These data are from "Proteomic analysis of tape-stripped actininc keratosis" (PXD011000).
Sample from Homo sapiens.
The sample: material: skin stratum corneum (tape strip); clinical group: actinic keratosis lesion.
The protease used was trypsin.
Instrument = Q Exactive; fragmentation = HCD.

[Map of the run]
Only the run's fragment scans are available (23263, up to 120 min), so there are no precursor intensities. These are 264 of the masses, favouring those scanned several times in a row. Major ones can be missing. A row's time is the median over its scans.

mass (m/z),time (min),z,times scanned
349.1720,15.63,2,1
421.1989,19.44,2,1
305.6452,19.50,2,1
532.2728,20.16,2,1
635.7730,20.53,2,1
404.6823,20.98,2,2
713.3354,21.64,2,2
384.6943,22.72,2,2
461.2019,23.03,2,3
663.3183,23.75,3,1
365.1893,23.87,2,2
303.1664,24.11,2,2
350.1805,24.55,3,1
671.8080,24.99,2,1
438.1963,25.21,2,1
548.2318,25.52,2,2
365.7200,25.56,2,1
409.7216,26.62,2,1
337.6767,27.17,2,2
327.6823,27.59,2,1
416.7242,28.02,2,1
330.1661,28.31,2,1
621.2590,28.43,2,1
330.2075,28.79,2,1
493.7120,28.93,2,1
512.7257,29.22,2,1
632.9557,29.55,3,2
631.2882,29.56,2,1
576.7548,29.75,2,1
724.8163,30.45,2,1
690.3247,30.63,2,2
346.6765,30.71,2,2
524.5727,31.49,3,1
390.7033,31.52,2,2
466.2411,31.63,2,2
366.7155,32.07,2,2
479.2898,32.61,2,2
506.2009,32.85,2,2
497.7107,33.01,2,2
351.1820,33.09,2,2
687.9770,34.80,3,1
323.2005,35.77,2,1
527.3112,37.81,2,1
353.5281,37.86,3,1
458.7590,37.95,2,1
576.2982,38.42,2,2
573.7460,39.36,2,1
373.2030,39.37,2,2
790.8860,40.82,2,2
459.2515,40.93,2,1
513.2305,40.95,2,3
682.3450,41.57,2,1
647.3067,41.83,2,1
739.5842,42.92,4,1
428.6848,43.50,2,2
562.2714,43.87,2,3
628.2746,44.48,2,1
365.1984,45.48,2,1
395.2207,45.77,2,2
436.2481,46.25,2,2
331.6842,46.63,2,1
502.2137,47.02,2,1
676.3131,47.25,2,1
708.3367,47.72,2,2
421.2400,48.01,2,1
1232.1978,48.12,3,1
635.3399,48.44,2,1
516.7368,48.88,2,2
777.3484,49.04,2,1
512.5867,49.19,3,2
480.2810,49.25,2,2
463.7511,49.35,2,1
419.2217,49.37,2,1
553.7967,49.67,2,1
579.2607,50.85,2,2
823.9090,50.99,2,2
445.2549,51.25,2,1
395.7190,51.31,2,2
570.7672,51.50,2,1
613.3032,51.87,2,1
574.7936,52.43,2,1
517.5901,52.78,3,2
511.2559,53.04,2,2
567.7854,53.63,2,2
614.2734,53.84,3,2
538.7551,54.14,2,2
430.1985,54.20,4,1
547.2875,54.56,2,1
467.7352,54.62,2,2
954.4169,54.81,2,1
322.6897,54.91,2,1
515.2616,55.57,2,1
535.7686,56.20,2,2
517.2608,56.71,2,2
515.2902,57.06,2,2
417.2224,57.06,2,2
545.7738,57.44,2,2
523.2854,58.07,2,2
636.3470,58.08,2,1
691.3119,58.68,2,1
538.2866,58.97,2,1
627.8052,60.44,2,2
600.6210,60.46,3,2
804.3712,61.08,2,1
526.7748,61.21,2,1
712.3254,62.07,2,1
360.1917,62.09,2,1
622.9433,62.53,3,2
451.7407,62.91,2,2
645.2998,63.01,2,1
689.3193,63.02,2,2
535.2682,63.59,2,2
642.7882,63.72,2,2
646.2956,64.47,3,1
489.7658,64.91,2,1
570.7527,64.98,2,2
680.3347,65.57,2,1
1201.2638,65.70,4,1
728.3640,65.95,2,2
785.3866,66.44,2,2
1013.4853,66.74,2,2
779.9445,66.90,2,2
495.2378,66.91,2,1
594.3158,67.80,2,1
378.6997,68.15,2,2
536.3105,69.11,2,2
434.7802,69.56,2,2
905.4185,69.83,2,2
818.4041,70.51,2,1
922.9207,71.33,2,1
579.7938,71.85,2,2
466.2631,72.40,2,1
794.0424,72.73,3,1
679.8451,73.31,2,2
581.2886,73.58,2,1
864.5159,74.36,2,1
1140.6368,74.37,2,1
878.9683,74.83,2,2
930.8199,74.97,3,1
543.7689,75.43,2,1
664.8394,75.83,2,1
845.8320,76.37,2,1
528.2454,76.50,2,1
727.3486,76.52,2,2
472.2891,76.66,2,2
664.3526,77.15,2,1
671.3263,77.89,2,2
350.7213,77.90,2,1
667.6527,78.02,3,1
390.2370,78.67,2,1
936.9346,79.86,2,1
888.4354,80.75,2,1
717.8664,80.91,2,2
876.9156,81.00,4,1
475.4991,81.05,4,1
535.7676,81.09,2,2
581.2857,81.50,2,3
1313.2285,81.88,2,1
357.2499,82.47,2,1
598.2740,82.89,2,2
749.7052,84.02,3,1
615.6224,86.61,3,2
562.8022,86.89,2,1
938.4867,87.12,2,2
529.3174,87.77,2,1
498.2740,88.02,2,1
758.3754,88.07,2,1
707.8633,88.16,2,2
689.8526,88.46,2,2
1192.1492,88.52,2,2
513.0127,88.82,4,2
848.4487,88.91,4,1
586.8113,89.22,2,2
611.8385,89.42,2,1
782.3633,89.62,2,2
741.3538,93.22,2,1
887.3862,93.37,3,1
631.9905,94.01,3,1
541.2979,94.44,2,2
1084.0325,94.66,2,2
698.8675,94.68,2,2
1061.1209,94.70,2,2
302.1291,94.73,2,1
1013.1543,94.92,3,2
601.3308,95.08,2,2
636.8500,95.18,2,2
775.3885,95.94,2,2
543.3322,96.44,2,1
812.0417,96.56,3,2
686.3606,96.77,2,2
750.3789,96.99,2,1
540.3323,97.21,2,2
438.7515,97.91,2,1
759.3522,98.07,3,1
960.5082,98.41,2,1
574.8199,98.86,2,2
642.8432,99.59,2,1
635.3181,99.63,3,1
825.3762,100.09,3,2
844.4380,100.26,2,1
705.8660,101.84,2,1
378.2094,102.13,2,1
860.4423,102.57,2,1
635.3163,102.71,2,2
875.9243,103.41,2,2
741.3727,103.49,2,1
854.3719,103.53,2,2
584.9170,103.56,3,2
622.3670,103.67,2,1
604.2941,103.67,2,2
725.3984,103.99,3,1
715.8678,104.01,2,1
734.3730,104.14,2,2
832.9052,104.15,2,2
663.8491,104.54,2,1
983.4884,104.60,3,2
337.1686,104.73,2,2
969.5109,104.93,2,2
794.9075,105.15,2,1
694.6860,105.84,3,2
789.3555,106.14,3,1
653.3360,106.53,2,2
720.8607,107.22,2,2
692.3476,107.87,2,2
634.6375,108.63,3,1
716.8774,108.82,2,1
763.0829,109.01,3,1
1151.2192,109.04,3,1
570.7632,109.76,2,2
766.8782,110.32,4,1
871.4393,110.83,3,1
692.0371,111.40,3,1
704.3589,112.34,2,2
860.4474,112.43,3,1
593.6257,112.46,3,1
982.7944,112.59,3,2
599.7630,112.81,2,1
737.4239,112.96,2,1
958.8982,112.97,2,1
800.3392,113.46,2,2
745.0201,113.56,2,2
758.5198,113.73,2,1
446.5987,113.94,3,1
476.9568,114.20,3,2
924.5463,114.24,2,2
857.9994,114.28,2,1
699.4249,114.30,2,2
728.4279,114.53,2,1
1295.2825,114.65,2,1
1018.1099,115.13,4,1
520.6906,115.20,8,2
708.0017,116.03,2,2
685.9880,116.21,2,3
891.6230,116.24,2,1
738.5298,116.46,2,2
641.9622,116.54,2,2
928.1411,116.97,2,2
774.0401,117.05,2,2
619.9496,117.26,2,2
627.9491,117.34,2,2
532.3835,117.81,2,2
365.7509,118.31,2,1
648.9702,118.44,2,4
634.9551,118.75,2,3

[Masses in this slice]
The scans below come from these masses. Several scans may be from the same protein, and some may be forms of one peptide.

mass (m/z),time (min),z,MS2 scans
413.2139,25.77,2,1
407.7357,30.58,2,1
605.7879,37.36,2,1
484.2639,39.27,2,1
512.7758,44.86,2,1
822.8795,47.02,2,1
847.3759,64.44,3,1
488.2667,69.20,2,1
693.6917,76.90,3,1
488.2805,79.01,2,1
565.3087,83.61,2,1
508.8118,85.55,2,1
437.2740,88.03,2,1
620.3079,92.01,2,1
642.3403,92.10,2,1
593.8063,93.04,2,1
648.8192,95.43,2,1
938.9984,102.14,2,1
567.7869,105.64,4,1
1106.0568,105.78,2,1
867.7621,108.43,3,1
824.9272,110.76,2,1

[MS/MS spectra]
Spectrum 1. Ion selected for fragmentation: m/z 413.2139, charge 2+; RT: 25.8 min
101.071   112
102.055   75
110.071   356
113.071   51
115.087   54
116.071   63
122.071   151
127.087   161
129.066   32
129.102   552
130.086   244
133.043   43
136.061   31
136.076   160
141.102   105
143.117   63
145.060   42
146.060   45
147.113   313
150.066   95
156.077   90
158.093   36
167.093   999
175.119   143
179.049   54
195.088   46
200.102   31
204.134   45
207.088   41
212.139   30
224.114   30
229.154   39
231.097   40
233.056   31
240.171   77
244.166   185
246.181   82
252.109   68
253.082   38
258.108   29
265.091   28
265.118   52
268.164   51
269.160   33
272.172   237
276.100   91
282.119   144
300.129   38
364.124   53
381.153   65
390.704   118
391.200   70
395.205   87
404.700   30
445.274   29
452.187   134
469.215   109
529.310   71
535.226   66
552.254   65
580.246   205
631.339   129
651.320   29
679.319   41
Assignment: [Carbamidomethyl]-HGEAQVK - 50%; or H[Carbamidomethyl]GEAQVK - 40%
The site of the modification is ambiguous.
Protein: Phosphoglycerate mutase 1 (PGAM1, P18669) (or a close relative)
Fragment assignments (first sequence):
ion	m/z
Imm-Q	101.07
Imm-E	102.06
Imm-H	110.07
y1-H2O	129.10
y1-NH3	130.09
y1	147.11
a1	167.09
b1	195.09
AQ internal	200.10
a2	224.11
y2-NH3	229.15
y2	246.18
b2	252.11
GEA internal	258.11
b3	381.15
parent-NH3(2+)	404.70
y4	445.27
b4	452.19
a5	552.25
b5	580.25
y6	631.34
a6	651.32
b6	679.32

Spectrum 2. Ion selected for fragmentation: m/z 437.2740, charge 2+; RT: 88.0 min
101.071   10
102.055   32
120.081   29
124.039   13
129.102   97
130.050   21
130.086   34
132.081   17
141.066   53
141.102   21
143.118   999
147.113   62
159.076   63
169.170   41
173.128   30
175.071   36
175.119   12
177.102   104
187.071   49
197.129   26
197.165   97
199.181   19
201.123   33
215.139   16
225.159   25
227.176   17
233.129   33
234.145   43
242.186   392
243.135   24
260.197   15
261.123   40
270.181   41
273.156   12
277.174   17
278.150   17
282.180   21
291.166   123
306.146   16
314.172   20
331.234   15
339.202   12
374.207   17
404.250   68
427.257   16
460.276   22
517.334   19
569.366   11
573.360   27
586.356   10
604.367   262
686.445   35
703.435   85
Assignment: [Carbamidomethyl]-LVSLIGSK - 90%
Protein: Proteasome subunit alpha type-1 (PSMA1, P25786)
Fragment assignments:
ion	m/z
y1-H2O	129.10
y1-NH3	130.09
a1	143.12
y1	147.11
SL-CO internal	173.13
LI-CO internal	199.18
SL internal	201.12
LI internal	227.18
y2	234.15
a2	242.19
b2	270.18
y3-H2O	273.16
y3	291.17
b3-H2O	339.20
y4	404.25
y5	517.33
y6-H2O	586.36
y6	604.37
y7	703.44

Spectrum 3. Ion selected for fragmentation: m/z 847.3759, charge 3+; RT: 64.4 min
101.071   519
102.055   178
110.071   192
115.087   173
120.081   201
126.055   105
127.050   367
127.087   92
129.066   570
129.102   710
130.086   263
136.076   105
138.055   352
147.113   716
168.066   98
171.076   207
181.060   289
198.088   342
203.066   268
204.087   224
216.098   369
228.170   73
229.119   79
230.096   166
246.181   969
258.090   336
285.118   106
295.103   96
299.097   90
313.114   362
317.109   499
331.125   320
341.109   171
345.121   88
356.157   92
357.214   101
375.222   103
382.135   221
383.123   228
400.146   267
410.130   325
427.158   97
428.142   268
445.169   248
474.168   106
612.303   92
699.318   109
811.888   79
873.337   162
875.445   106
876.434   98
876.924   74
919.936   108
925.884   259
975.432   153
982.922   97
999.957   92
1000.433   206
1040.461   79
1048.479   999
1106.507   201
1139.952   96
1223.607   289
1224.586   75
Assignment: GASDNPC[Carbamidomethyl]SEVYHGPH[Carbamidomethyl]ANSEVEVK - 70%
Protein: Carboxypeptidase A4 (CPA4, Q9UI42), if the peptide is right
Fragment assignments:
ion	m/z
a2	101.07
Imm-E	102.06
Imm-H	110.07
b2	129.07
y1-H2O	129.10
y1-NH3	130.09
Imm-Y	136.08
y1	147.11
b3-H2O	198.09
SD internal	203.07
b3	216.10
y2-H2O	228.17
EV internal	229.12
PC[Carbamidomethyl]-CO internal	230.10
y2	246.18
PC[Carbamidomethyl] internal	258.09
SDN-H2O internal	299.10
b4-H2O	313.11
SDN internal	317.11
b4	331.13
PC[Carbamidomethyl]S internal	345.12
y3-H2O	357.21
y3	375.22
b5-H2O	427.16
b5-NH3	428.14
b5	445.17
PC[Carbamidomethyl]SE internal	474.17
y11(2+)	612.30
y14(2+)	811.89
y8	875.45
y15(2+)	876.43
y16(2+)	919.94
b17(2+)	925.88
y17(2+)	999.96
y18(2+)	1048.48
y11	1223.61

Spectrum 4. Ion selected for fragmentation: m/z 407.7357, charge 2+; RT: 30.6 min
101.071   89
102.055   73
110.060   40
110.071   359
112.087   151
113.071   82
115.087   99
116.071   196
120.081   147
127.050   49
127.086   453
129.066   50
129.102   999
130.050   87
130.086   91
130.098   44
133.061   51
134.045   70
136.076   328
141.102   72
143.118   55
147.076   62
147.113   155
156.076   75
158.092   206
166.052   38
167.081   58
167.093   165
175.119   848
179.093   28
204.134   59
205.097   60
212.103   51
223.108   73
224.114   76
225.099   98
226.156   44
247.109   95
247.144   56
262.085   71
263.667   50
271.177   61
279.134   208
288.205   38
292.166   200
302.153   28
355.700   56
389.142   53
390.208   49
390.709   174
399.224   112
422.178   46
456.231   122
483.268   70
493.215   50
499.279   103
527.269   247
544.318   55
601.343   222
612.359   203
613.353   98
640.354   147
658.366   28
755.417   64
Assignment: [Carbamidomethyl]-RGGQALR - 50%
Protein: Phosphoglycerate mutase 1 (PGAM1, P18669) (or a close relative), if the peptide is right
Fragment assignments:
ion	m/z
Imm-Q	101.07
Imm-R-NH3	112.09
y1-NH3	158.09
y1	175.12
y2-NH3	271.18
y2	288.21
parent-NH3(2+)	399.22
b4	456.23
b5	527.27
y5	544.32
y6	601.34
a6	612.36
b6	640.35

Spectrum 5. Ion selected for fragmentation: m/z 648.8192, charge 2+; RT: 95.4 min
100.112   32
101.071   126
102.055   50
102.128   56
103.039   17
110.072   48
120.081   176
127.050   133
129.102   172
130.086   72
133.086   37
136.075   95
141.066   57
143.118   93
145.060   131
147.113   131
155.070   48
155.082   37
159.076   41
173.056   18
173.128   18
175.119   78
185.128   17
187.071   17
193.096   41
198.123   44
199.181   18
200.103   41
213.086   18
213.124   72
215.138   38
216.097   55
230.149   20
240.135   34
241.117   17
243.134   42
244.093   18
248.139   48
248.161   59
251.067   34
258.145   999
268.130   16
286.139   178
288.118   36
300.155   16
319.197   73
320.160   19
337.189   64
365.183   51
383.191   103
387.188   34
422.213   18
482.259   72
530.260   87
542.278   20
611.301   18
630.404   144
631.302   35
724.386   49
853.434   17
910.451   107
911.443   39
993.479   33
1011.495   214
Assignment: [Carbamidomethyl]-DLTGELEYATK - 80%; or D[Carbamidomethyl]LTGELEYATK - 5%
The site of the modification is ambiguous.
Protein: PITH domain-containing protein 1 (PITHD1, Q9GZP4)
Fragment assignments (first sequence):
ion	m/z
Imm-E	102.06
y1-H2O	129.10
y1-NH3	130.09
Imm-Y	136.08
TG-H2O internal	141.07
a1	145.06
y1	147.11
TG internal	159.08
b1	173.06
GE internal	187.07
LT internal	215.14
y2-H2O	230.15
EL internal	243.13
y2	248.16
a2	258.15
b2-H2O	268.13
b2	286.14
TGE internal	288.12
GEL internal	300.16
y3	319.20
b3	387.19
y4	482.26
y5	611.30
y6	724.39
y7	853.43
y8	910.45
y9-H2O	993.48
y9	1011.50

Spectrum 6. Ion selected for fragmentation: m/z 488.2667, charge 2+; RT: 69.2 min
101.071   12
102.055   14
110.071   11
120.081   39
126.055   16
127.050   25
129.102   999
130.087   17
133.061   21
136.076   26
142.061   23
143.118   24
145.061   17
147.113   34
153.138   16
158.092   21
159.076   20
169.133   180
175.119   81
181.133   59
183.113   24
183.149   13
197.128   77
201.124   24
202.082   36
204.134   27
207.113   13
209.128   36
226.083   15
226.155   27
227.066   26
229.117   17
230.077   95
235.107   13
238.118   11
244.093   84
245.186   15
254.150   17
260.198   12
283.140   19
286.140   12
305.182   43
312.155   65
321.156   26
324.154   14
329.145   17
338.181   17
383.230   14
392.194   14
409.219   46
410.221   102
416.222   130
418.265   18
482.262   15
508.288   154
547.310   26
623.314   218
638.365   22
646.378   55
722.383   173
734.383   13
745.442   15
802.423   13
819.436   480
Assignment: [Carbamidomethyl]-VPVDVAYR - 90%
Protein: Plectin (PLEC, Q15149) (or a close relative)
Fragment assignments:
ion	m/z
a1	129.10
Imm-Y	136.08
y1-NH3	158.09
PV-CO internal	169.13
y1	175.12
PV internal	197.13
AY-CO internal	207.11
a2	226.16
AY internal	235.11
b2	254.15
DVA internal	286.14
PVD internal	312.16
y2-NH3	321.16
y2	338.18
y3-NH3	392.19
y3	409.22
y7(2+)	410.22
PVDVA internal	482.26
y4	508.29
y5	623.31
y6	722.38
y7	819.44

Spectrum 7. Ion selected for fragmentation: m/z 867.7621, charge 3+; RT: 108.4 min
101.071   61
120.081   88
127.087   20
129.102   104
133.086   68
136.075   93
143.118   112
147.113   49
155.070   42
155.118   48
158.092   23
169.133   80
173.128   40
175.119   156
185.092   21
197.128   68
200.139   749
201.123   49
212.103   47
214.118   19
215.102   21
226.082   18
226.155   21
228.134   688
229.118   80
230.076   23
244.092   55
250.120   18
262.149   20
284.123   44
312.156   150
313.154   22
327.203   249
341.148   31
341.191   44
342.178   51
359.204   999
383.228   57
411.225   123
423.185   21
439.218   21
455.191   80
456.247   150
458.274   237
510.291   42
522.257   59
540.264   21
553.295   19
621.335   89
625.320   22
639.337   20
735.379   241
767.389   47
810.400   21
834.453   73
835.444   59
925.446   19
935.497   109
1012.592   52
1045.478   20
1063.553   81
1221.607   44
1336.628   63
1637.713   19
Assignment: [Carbamidomethyl]-GLVEPVDVVDNADGTQTVNYVPSR - 75%
Protein: Filamin-A (FLNA, P21333), if the peptide is right
Fragment assignments:
ion	m/z
Imm-Q	101.07
Imm-Y	136.08
y1-NH3	158.09
PV-CO internal	169.13
TV-CO internal	173.13
y1	175.12
PS internal	185.09
PV internal	197.13
a2	200.14
TV internal	201.12
VN internal	214.12
VD internal	215.10
b2	228.13
VE internal	229.12
DN internal	230.08
ADG internal	244.09
y2	262.15
PVD internal	312.16
b3	327.20
y3-H2O	341.19
y3-NH3	342.18
y3	359.20
PVDV internal	411.23
b4	456.25
y4	458.27
PVDVV internal	510.29
b5	553.30
y5	621.34
PVDVVD internal	625.32
y6	735.38
b7	767.39
y7	834.45
y8	935.50
y9	1063.55
y11	1221.61
y12	1336.63

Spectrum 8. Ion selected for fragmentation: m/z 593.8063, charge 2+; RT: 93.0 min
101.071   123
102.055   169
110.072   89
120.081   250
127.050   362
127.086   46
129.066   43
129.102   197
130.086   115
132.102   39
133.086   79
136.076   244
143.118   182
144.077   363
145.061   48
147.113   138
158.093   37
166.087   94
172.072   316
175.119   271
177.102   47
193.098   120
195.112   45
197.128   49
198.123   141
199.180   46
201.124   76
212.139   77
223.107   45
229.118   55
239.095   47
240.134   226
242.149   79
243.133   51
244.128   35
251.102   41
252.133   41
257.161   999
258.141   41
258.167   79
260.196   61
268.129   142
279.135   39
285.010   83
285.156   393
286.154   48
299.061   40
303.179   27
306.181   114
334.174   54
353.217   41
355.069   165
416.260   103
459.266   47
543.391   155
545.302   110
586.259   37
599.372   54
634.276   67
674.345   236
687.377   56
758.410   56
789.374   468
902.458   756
Assignment: [Carbamidomethyl]-NLLDEELQR - 75%
Protein: Plectin (PLEC, Q15149), if the peptide is right
Fragment assignments:
ion	m/z
Imm-Q	101.07
Imm-E	102.06
a1	144.08
y1-NH3	158.09
b1	172.07
y1	175.12
LD-CO internal	201.12
LD internal	229.12
LQ internal	242.15
EL internal	243.13
a2	257.16
b2-NH3	268.13
b2	285.16
y2-NH3	286.15
y2	303.18
y3	416.26
y4	545.30
y5	674.35
y6	789.37
y7	902.46

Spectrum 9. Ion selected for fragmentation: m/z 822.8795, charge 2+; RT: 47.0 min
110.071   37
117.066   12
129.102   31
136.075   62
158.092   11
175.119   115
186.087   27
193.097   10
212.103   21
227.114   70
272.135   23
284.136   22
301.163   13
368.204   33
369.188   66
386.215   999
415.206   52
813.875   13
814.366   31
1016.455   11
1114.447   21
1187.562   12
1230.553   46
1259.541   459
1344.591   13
Assignment: [Carbamidomethyl]-SRNPGSSC[Carbamidomethyl]IGADPNR - 40%
Protein: Carboxypeptidase A4 (CPA4, Q9UI42), if the peptide is right
Fragment assignments:
ion	m/z
a1	117.07
y1-NH3	158.09
y1	175.12
NP internal	212.10
y2-NH3	272.14
b2-NH3	284.14
b2	301.16
y3-H2O	368.20
y3-NH3	369.19
y3	386.22
b3	415.21
parent-H2O(2+)	813.88
parent-NH3(2+)	814.37
b9	1016.46
y12	1230.55
b12	1259.54
y13	1344.59

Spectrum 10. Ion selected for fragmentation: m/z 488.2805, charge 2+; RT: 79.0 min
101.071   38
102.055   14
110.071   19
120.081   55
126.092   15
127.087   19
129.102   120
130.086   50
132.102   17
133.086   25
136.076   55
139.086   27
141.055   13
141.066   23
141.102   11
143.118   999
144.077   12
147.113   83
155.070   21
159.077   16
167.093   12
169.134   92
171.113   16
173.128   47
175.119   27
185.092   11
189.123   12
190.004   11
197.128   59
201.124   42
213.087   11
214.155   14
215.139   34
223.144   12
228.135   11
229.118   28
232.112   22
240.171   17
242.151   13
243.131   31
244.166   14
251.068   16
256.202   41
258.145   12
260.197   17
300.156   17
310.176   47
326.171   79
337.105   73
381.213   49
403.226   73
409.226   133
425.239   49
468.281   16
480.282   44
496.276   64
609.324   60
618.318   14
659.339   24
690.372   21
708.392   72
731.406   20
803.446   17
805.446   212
Assignment: [Carbamidomethyl]-LPVEVAYK - 90%
Protein: Plectin (PLEC, Q15149)
Fragment assignments:
ion	m/z
Imm-E	102.06
y1-H2O	129.10
y1-NH3	130.09
Imm-Y	136.08
a1	143.12
y1	147.11
PV-CO internal	169.13
b1	171.11
PV internal	197.13
VE-CO internal	201.12
VE internal	229.12
a2	240.17
EVA internal	300.16
y2	310.18
PVE internal	326.17
y3	381.21
y7(2+)	403.23
PVEV internal	425.24
a4	468.28
y4	480.28
b4	496.28
y5	609.32
PVEVAY internal	659.34
y6	708.39
y7	805.45

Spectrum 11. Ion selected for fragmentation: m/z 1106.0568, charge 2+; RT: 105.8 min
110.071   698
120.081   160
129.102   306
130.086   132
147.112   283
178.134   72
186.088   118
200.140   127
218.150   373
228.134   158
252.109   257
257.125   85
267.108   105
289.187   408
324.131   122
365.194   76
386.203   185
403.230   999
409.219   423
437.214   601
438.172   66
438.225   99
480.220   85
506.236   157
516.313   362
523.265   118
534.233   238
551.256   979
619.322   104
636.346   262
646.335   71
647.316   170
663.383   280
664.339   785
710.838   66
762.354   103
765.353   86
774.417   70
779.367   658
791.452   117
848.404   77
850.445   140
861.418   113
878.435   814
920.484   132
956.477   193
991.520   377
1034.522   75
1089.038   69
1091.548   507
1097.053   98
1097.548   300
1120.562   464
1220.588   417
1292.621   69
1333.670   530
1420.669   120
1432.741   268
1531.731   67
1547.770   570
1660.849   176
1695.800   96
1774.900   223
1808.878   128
Assignment: LGEHNIDVLEGNEQFINAAK - 99%
Protein: Trypsin (P00761, Sus scrofa), a common contaminant
Fragment assignments:
ion	m/z
Imm-H	110.07
Imm-F	120.08
y1-H2O	129.10
y1-NH3	130.09
y1	147.11
NA internal	186.09
y2-H2O	200.14
y2	218.15
NI internal	228.13
HN internal	252.11
NAA internal	257.13
EH internal	267.11
y3	289.19
GEH internal	324.13
HNI internal	365.19
y4-NH3	386.20
y4	403.23
a4	409.22
b4	437.21
GEHN internal	438.17
HNID internal	480.22
y5	516.31
a5	523.27
b5-NH3	534.23
b5	551.26
a6	636.35
b6-H2O	646.34
b6-NH3	647.32
y6	663.38
b6	664.34
b13(2+)	710.84
y7-NH3	774.42
b7	779.37
b15(2+)	848.40
a8	850.45
b8	878.44
y8	920.48
y17(2+)	956.48
b9	991.52
y9	1034.52
y10	1091.55
parent-H2O(2+)	1097.05
parent-NH3(2+)	1097.55
b10	1120.56
y11	1220.59
y12	1333.67
b13	1420.67
y13	1432.74
y14	1547.77
y15	1660.85
b15	1695.80
y16	1774.90
b16	1808.88

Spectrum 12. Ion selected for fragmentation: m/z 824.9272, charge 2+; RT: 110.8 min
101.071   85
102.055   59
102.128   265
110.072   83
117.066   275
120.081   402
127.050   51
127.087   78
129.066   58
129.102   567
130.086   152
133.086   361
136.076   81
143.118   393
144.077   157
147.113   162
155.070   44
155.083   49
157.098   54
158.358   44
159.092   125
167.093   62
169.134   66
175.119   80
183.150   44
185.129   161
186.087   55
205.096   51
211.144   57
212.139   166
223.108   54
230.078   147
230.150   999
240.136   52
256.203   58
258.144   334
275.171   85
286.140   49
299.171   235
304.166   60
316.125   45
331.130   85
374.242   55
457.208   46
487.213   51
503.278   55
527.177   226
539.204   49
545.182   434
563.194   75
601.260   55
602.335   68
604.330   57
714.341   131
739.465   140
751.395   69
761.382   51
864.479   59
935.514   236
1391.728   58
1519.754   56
Assignment: [Carbamidomethyl]-SINDNIAIFTEVQK - 70%
Protein: Cytoskeleton-associated protein 4 (CKAP4, Q07065), if the peptide is right
Fragment assignments:
ion	m/z
Imm-Q	101.07
Imm-E	102.06
a1	117.07
Imm-F	120.08
y1-H2O	129.10
y1-NH3	130.09
y1	147.11
a2	230.15
b2-H2O	240.14
b2	258.14
y2	275.17
NIA internal	299.17
y3	374.24
b4	487.21
y4	503.28
b5	601.26
y5	604.33
b6	714.34
y6	751.40
y7	864.48
y8	935.51
y12	1391.73

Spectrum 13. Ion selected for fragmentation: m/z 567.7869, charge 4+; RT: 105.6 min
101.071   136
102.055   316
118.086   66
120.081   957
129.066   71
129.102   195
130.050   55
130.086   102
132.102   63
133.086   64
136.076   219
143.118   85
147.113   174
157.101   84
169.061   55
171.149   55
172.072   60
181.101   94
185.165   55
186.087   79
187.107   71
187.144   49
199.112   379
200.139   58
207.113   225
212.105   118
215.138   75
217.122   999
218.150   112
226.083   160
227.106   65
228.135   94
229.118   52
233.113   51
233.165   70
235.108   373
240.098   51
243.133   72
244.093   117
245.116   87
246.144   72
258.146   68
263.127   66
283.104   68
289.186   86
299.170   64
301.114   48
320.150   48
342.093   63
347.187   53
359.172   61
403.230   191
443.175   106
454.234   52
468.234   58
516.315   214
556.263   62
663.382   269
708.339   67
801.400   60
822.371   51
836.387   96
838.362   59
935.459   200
Assignment: [Carbamidomethyl]-LGEHNIDVLEGNEQFINAAK - 30%
Protein: Trypsin (P00761, Sus scrofa), a common contaminant, if the peptide is right
Fragment assignments:
ion	m/z
Imm-Q	101.07
Imm-E	102.06
Imm-F	120.08
y1-H2O	129.10
y1-NH3	130.09
a1	143.12
y1	147.11
a2	200.14
y2	218.15
b2	228.14
EGN-H2O internal	283.10
y3	289.19
INA internal	299.17
EGN internal	301.11
y4	403.23
b8(2+)	468.23
y5	516.32
y6	663.38
b7	836.39
b8	935.46

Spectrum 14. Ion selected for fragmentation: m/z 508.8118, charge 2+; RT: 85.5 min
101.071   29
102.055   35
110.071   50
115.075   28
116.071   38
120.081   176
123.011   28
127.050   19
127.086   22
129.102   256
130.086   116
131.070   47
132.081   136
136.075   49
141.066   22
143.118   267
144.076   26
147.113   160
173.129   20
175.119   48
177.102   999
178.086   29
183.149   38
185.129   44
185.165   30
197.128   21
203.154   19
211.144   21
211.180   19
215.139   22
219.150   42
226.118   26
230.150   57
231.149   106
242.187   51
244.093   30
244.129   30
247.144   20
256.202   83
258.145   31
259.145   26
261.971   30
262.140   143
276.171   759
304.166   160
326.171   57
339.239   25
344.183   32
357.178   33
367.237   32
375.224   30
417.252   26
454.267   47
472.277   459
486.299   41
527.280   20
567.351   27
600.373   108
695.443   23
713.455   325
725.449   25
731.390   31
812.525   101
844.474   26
Assignment: [Carbamidomethyl]-FVIKPIDK - 90%
Protein: Ezrin (EZR, P15311) (or a close relative)
Fragment assignments:
ion	m/z
Imm-F	120.08
y1-H2O	129.10
y1-NH3	130.09
y1	147.11
a1	177.10
PI-CO internal	183.15
PI internal	211.14
IK internal	242.19
y2-H2O	244.13
y2	262.14
a2	276.17
b2	304.17
PID internal	326.17
IKP internal	339.24
y3	375.22
b3	417.25
y4-H2O	454.27
y4	472.28
y5	600.37
y6-H2O	695.44
y6	713.46
y7	812.53

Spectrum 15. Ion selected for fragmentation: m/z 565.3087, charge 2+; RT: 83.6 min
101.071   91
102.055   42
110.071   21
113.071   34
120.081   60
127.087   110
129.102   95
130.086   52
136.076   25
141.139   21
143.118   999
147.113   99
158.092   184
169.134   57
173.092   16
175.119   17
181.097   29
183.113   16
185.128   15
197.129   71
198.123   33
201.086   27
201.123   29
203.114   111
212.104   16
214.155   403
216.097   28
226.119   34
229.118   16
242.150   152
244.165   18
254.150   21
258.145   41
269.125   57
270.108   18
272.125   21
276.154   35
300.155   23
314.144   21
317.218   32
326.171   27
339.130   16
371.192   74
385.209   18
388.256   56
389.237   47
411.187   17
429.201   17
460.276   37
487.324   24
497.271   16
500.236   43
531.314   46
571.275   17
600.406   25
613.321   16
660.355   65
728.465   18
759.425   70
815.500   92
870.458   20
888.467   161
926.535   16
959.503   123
Assignment: [Carbamidomethyl]-LAEVEAALEK - 85%
Protein: Plectin (PLEC, Q15149)
Fragment assignments:
ion	m/z
Imm-E	102.06
y1-H2O	129.10
y1-NH3	130.09
a1	143.12
y1	147.11
AE-CO internal	173.09
AL internal	185.13
AE internal	201.09
EV-CO internal	201.12
a2	214.16
EV internal	229.12
b2	242.15
y2-H2O	258.15
EAA internal	272.13
y2	276.15
AEV internal	300.16
b3	371.19
EAAL internal	385.21
y3	389.24
AEVE internal	429.20
y4	460.28
y5	531.31
y6	660.36
y7	759.43
y8-H2O	870.46
y8	888.47
y9	959.50

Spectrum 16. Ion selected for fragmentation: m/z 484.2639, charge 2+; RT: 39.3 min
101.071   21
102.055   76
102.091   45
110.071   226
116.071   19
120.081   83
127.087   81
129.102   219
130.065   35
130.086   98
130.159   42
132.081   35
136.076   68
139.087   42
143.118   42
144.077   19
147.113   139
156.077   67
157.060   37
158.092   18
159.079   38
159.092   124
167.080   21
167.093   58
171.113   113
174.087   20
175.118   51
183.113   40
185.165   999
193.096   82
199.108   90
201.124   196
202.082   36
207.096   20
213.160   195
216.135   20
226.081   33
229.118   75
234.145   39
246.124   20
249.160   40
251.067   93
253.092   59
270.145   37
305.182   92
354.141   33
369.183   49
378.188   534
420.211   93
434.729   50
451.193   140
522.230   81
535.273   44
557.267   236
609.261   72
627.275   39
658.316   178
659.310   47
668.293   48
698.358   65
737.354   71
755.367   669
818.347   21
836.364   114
Assignment: VLPTHDASK - 99%
Protein: Filamin-A (FLNA, P21333)
Fragment assignments:
ion	m/z
Imm-H	110.07
y1-H2O	129.10
y1-NH3	130.09
y1	147.11
PT-CO internal	171.11
a2	185.17
PT internal	199.11
b2	213.16
y2-H2O	216.14
y2	234.15
HD internal	253.09
y3	305.18
THD internal	354.14
y7-H2O(2+)	369.18
y7(2+)	378.19
y4	420.21
y8(2+)	434.73
PTHD internal	451.19
PTHDA internal	522.23
y5	557.27
PTHDAS internal	609.26
y6	658.32
y7-H2O	737.35
y7	755.37

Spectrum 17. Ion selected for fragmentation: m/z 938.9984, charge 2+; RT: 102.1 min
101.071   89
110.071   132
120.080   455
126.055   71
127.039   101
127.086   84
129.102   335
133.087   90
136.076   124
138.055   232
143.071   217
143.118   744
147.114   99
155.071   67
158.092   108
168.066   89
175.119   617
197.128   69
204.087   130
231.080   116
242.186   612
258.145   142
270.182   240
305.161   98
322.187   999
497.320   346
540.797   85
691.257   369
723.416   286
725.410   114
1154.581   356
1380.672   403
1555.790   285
Assignment: [Carbamidomethyl]-LVARPEPATGYTLEFR - 35%
Protein: Fascin (FSCN1, Q16658), if the peptide is right
Fragment assignments:
ion	m/z
Imm-F	120.08
Imm-Y	136.08
a1	143.12
y1-NH3	158.09
y1	175.12
a2	242.19
b2	270.18
y2-NH3	305.16
y2	322.19
b4	497.32
b6	723.42
y10	1154.58
y12	1380.67
b14	1555.79

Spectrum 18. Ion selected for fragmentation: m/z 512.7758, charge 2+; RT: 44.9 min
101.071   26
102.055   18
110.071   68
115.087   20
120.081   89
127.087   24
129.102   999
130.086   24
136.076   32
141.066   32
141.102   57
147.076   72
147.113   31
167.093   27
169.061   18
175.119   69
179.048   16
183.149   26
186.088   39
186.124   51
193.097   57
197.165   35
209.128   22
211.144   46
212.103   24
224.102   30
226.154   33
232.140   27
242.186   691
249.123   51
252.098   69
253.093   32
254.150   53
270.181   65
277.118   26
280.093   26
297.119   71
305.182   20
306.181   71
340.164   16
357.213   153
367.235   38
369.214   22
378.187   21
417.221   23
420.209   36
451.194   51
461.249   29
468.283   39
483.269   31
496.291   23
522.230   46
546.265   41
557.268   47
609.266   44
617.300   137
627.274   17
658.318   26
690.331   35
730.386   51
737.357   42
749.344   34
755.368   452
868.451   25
Relative to scan 16, the neutral mass is about 57.02 Da heavier. Recurring here: scan 16's y1, y3, y4, y5, y6, y7 and y7(2+). Moved by the same mass: scan 16's b2 to 270.18.
Assignment: [Carbamidomethyl]-VLPTHDASK - 85%
Protein: Filamin-A (FLNA, P21333)
Fragment assignments:
ion	m/z
Imm-H	110.07
a1	129.10
y1-NH3	130.09
y1	147.11
LP-CO internal	183.15
LP internal	211.14
a2	242.19
HD internal	253.09
b2	270.18
y3	305.18
b3	367.24
y7(2+)	378.19
y4	420.21
PTHD internal	451.19
b4	468.28
PTHDA internal	522.23
y5	557.27
PTHDAS internal	609.27
y6	658.32
y7-H2O	737.36
y7	755.37
y8	868.45

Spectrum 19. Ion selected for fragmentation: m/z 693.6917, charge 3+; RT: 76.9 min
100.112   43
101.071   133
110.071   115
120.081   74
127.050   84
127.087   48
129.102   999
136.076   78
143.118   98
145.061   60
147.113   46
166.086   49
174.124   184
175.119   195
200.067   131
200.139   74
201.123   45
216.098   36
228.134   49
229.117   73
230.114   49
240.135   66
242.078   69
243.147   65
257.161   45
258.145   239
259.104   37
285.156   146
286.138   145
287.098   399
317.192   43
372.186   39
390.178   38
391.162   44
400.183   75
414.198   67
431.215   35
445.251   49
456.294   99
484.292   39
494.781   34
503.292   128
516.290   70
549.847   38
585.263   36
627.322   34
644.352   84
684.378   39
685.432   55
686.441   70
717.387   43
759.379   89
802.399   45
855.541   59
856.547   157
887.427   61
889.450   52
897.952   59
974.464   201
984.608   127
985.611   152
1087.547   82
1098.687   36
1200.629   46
Assignment: [Carbamidomethyl]-VQEQVHTLLSQDQAQAAR - 75%
Protein: Cytoskeleton-associated protein 4 (CKAP4, Q07065), if the peptide is right
Fragment assignments:
ion	m/z
Imm-Q	101.07
Imm-H	110.07
a1	129.10
y1	175.12
a2	257.16
b2	285.16
y3	317.19
b3	414.20
b7-H2O(2+)	431.22
y4	445.25
y5	516.29
y6-NH3	627.32
y6	644.35
y7	759.38
y8	887.43
y16-NH3(2+)	889.45
y16(2+)	897.95
y9	974.46
y10	1087.55
y11	1200.63

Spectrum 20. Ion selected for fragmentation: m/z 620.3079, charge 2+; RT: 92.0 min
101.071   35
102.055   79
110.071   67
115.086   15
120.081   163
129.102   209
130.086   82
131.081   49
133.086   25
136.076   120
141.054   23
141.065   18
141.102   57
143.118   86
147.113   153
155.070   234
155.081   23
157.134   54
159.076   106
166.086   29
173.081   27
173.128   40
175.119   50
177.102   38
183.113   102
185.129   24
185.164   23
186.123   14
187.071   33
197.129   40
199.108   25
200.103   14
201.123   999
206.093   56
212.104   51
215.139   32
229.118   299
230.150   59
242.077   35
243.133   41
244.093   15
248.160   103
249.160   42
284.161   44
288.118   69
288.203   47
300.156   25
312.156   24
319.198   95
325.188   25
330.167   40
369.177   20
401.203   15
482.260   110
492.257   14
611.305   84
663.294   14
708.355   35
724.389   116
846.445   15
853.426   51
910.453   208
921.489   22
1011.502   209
Assignment: DLTGELEYATK - 99%
Protein: PITH domain-containing protein 1 (PITHD1, Q9GZP4)
Fragment assignments:
ion	m/z
Imm-E	102.06
y1-H2O	129.10
y1-NH3	130.09
TG-CO internal	131.08
Imm-Y	136.08
TG-H2O internal	141.07
y1	147.11
TG internal	159.08
GE internal	187.07
LT-H2O internal	197.13
a2	201.12
LT internal	215.14
b2	229.12
y2-H2O	230.15
EL internal	243.13
y2	248.16
TGE internal	288.12
GEL internal	300.16
b3-H2O	312.16
y3	319.20
b3	330.17
b4-H2O	369.18
LTGE internal	401.20
y4	482.26
y5	611.31
y6	724.39
y7	853.43
y8	910.45
y9	1011.50

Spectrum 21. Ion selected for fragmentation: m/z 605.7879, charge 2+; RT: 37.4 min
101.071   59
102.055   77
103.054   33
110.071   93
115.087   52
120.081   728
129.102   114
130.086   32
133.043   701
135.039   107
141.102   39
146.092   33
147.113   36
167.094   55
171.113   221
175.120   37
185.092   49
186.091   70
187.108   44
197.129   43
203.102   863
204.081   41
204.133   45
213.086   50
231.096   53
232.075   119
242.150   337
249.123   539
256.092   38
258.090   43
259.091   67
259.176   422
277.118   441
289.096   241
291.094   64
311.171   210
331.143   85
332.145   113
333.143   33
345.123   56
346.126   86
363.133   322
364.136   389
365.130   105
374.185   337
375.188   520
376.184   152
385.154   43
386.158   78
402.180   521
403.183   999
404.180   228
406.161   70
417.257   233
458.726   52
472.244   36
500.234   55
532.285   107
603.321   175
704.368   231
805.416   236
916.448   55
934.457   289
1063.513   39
Assignment: FEETTADNRK - 99%
Protein: Myelin P2 protein (PMP2, P02689)
Fragment assignments:
ion	m/z
Imm-E	102.06
Imm-F	120.08
y1-H2O	129.10
y1-NH3	130.09
y1	147.11
a2	249.12
b2	277.12
ETT internal	332.15
ETTA internal	403.18
b3	406.16
y3	417.26
y8-H2O(2+)	458.73
y4	532.29
y5	603.32
y6	704.37
y7	805.42
y8-H2O	916.45
y8	934.46

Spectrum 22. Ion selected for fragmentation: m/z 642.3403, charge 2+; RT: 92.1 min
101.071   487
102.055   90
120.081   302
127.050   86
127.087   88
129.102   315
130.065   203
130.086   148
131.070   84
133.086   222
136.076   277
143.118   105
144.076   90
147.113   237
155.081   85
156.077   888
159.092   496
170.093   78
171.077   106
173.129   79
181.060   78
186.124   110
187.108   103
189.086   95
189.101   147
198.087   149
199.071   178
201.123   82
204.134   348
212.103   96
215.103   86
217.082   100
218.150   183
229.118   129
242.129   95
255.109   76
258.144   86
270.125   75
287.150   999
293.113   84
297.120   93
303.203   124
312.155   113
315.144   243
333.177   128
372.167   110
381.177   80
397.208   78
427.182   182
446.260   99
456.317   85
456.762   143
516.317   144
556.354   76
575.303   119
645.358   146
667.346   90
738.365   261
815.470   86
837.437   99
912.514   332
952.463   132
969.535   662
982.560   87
Assignment: [Carbamidomethyl]-AWGPGLEGGVVGK - 65%
Protein: Filamin-A (FLNA, P21333), if the peptide is right
Fragment assignments:
ion	m/z
a1	101.07
Imm-E	102.06
GP-CO internal	127.09
y1-H2O	129.10
y1-NH3	130.09
y1	147.11
GP internal	155.08
Imm-W	159.09
y2-H2O	186.12
y2-NH3	187.11
y2	204.13
GPG internal	212.10
a2	287.15
y3	303.20
b2	315.14
b3	372.17
PGLE internal	397.21
y10(2+)	456.76
y6	516.32
y7	645.36
y9	815.47
y10	912.51
y11	969.54

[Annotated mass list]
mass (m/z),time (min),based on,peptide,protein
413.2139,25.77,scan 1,[Carbamidomethyl]-HGEAQVK (site uncertain),PGAM1 (or a close relative)
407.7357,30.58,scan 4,[Carbamidomethyl]-RGGQALR (only a guess),"PGAM1 (or a close relative), if the peptide is right"
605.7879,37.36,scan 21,FEETTADNRK,PMP2
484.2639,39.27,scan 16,VLPTHDASK,FLNA
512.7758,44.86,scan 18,[Carbamidomethyl]-VLPTHDASK,FLNA
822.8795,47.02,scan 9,[Carbamidomethyl]-SRNPGSSC[Carbamidomethyl]IGADPNR (only a guess),"CPA4, if the peptide is right"
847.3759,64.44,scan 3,GASDNPC[Carbamidomethyl]SEVYHGPH[Carbamidomethyl]ANSEVEVK (uncertain),"CPA4, if the peptide is right"
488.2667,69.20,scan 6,[Carbamidomethyl]-VPVDVAYR,PLEC (or a close relative)
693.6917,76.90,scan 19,[Carbamidomethyl]-VQEQVHTLLSQDQAQAAR (uncertain),"CKAP4, if the peptide is right"
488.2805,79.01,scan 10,[Carbamidomethyl]-LPVEVAYK,PLEC
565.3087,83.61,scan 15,[Carbamidomethyl]-LAEVEAALEK,PLEC
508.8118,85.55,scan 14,[Carbamidomethyl]-FVIKPIDK,EZR (or a close relative)
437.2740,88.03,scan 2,[Carbamidomethyl]-LVSLIGSK,PSMA1
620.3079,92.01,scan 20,DLTGELEYATK,PITHD1
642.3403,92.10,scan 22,[Carbamidomethyl]-AWGPGLEGGVVGK (uncertain),"FLNA, if the peptide is right"
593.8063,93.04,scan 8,[Carbamidomethyl]-NLLDEELQR (uncertain),"PLEC, if the peptide is right"
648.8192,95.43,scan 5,[Carbamidomethyl]-DLTGELEYATK (site uncertain),PITHD1
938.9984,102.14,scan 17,[Carbamidomethyl]-LVARPEPATGYTLEFR (only a guess),"FSCN1, if the peptide is right"
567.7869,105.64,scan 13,[Carbamidomethyl]-LGEHNIDVLEGNEQFINAAK (only a guess),"Trypsin (P00761) of Sus scrofa, a contaminant, if the peptide is right"
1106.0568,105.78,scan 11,LGEHNIDVLEGNEQFINAAK,"Trypsin (P00761) of Sus scrofa, a contaminant"
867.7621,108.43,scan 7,[Carbamidomethyl]-GLVEPVDVVDNADGTQTVNYVPSR (uncertain),"FLNA, if the peptide is right"
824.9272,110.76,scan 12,[Carbamidomethyl]-SINDNIAIFTEVQK (uncertain),"CKAP4, if the peptide is right"

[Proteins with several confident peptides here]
- Scans 6, 10 and 15: 3 peptides of Plectin (PLEC, Q15149). These scans cover residues 1499-1508, 2961-2968 and 4198-4205 of its 4684 residues. 1 of the peptides could also come from a close relative. Scan 8 may belong here too.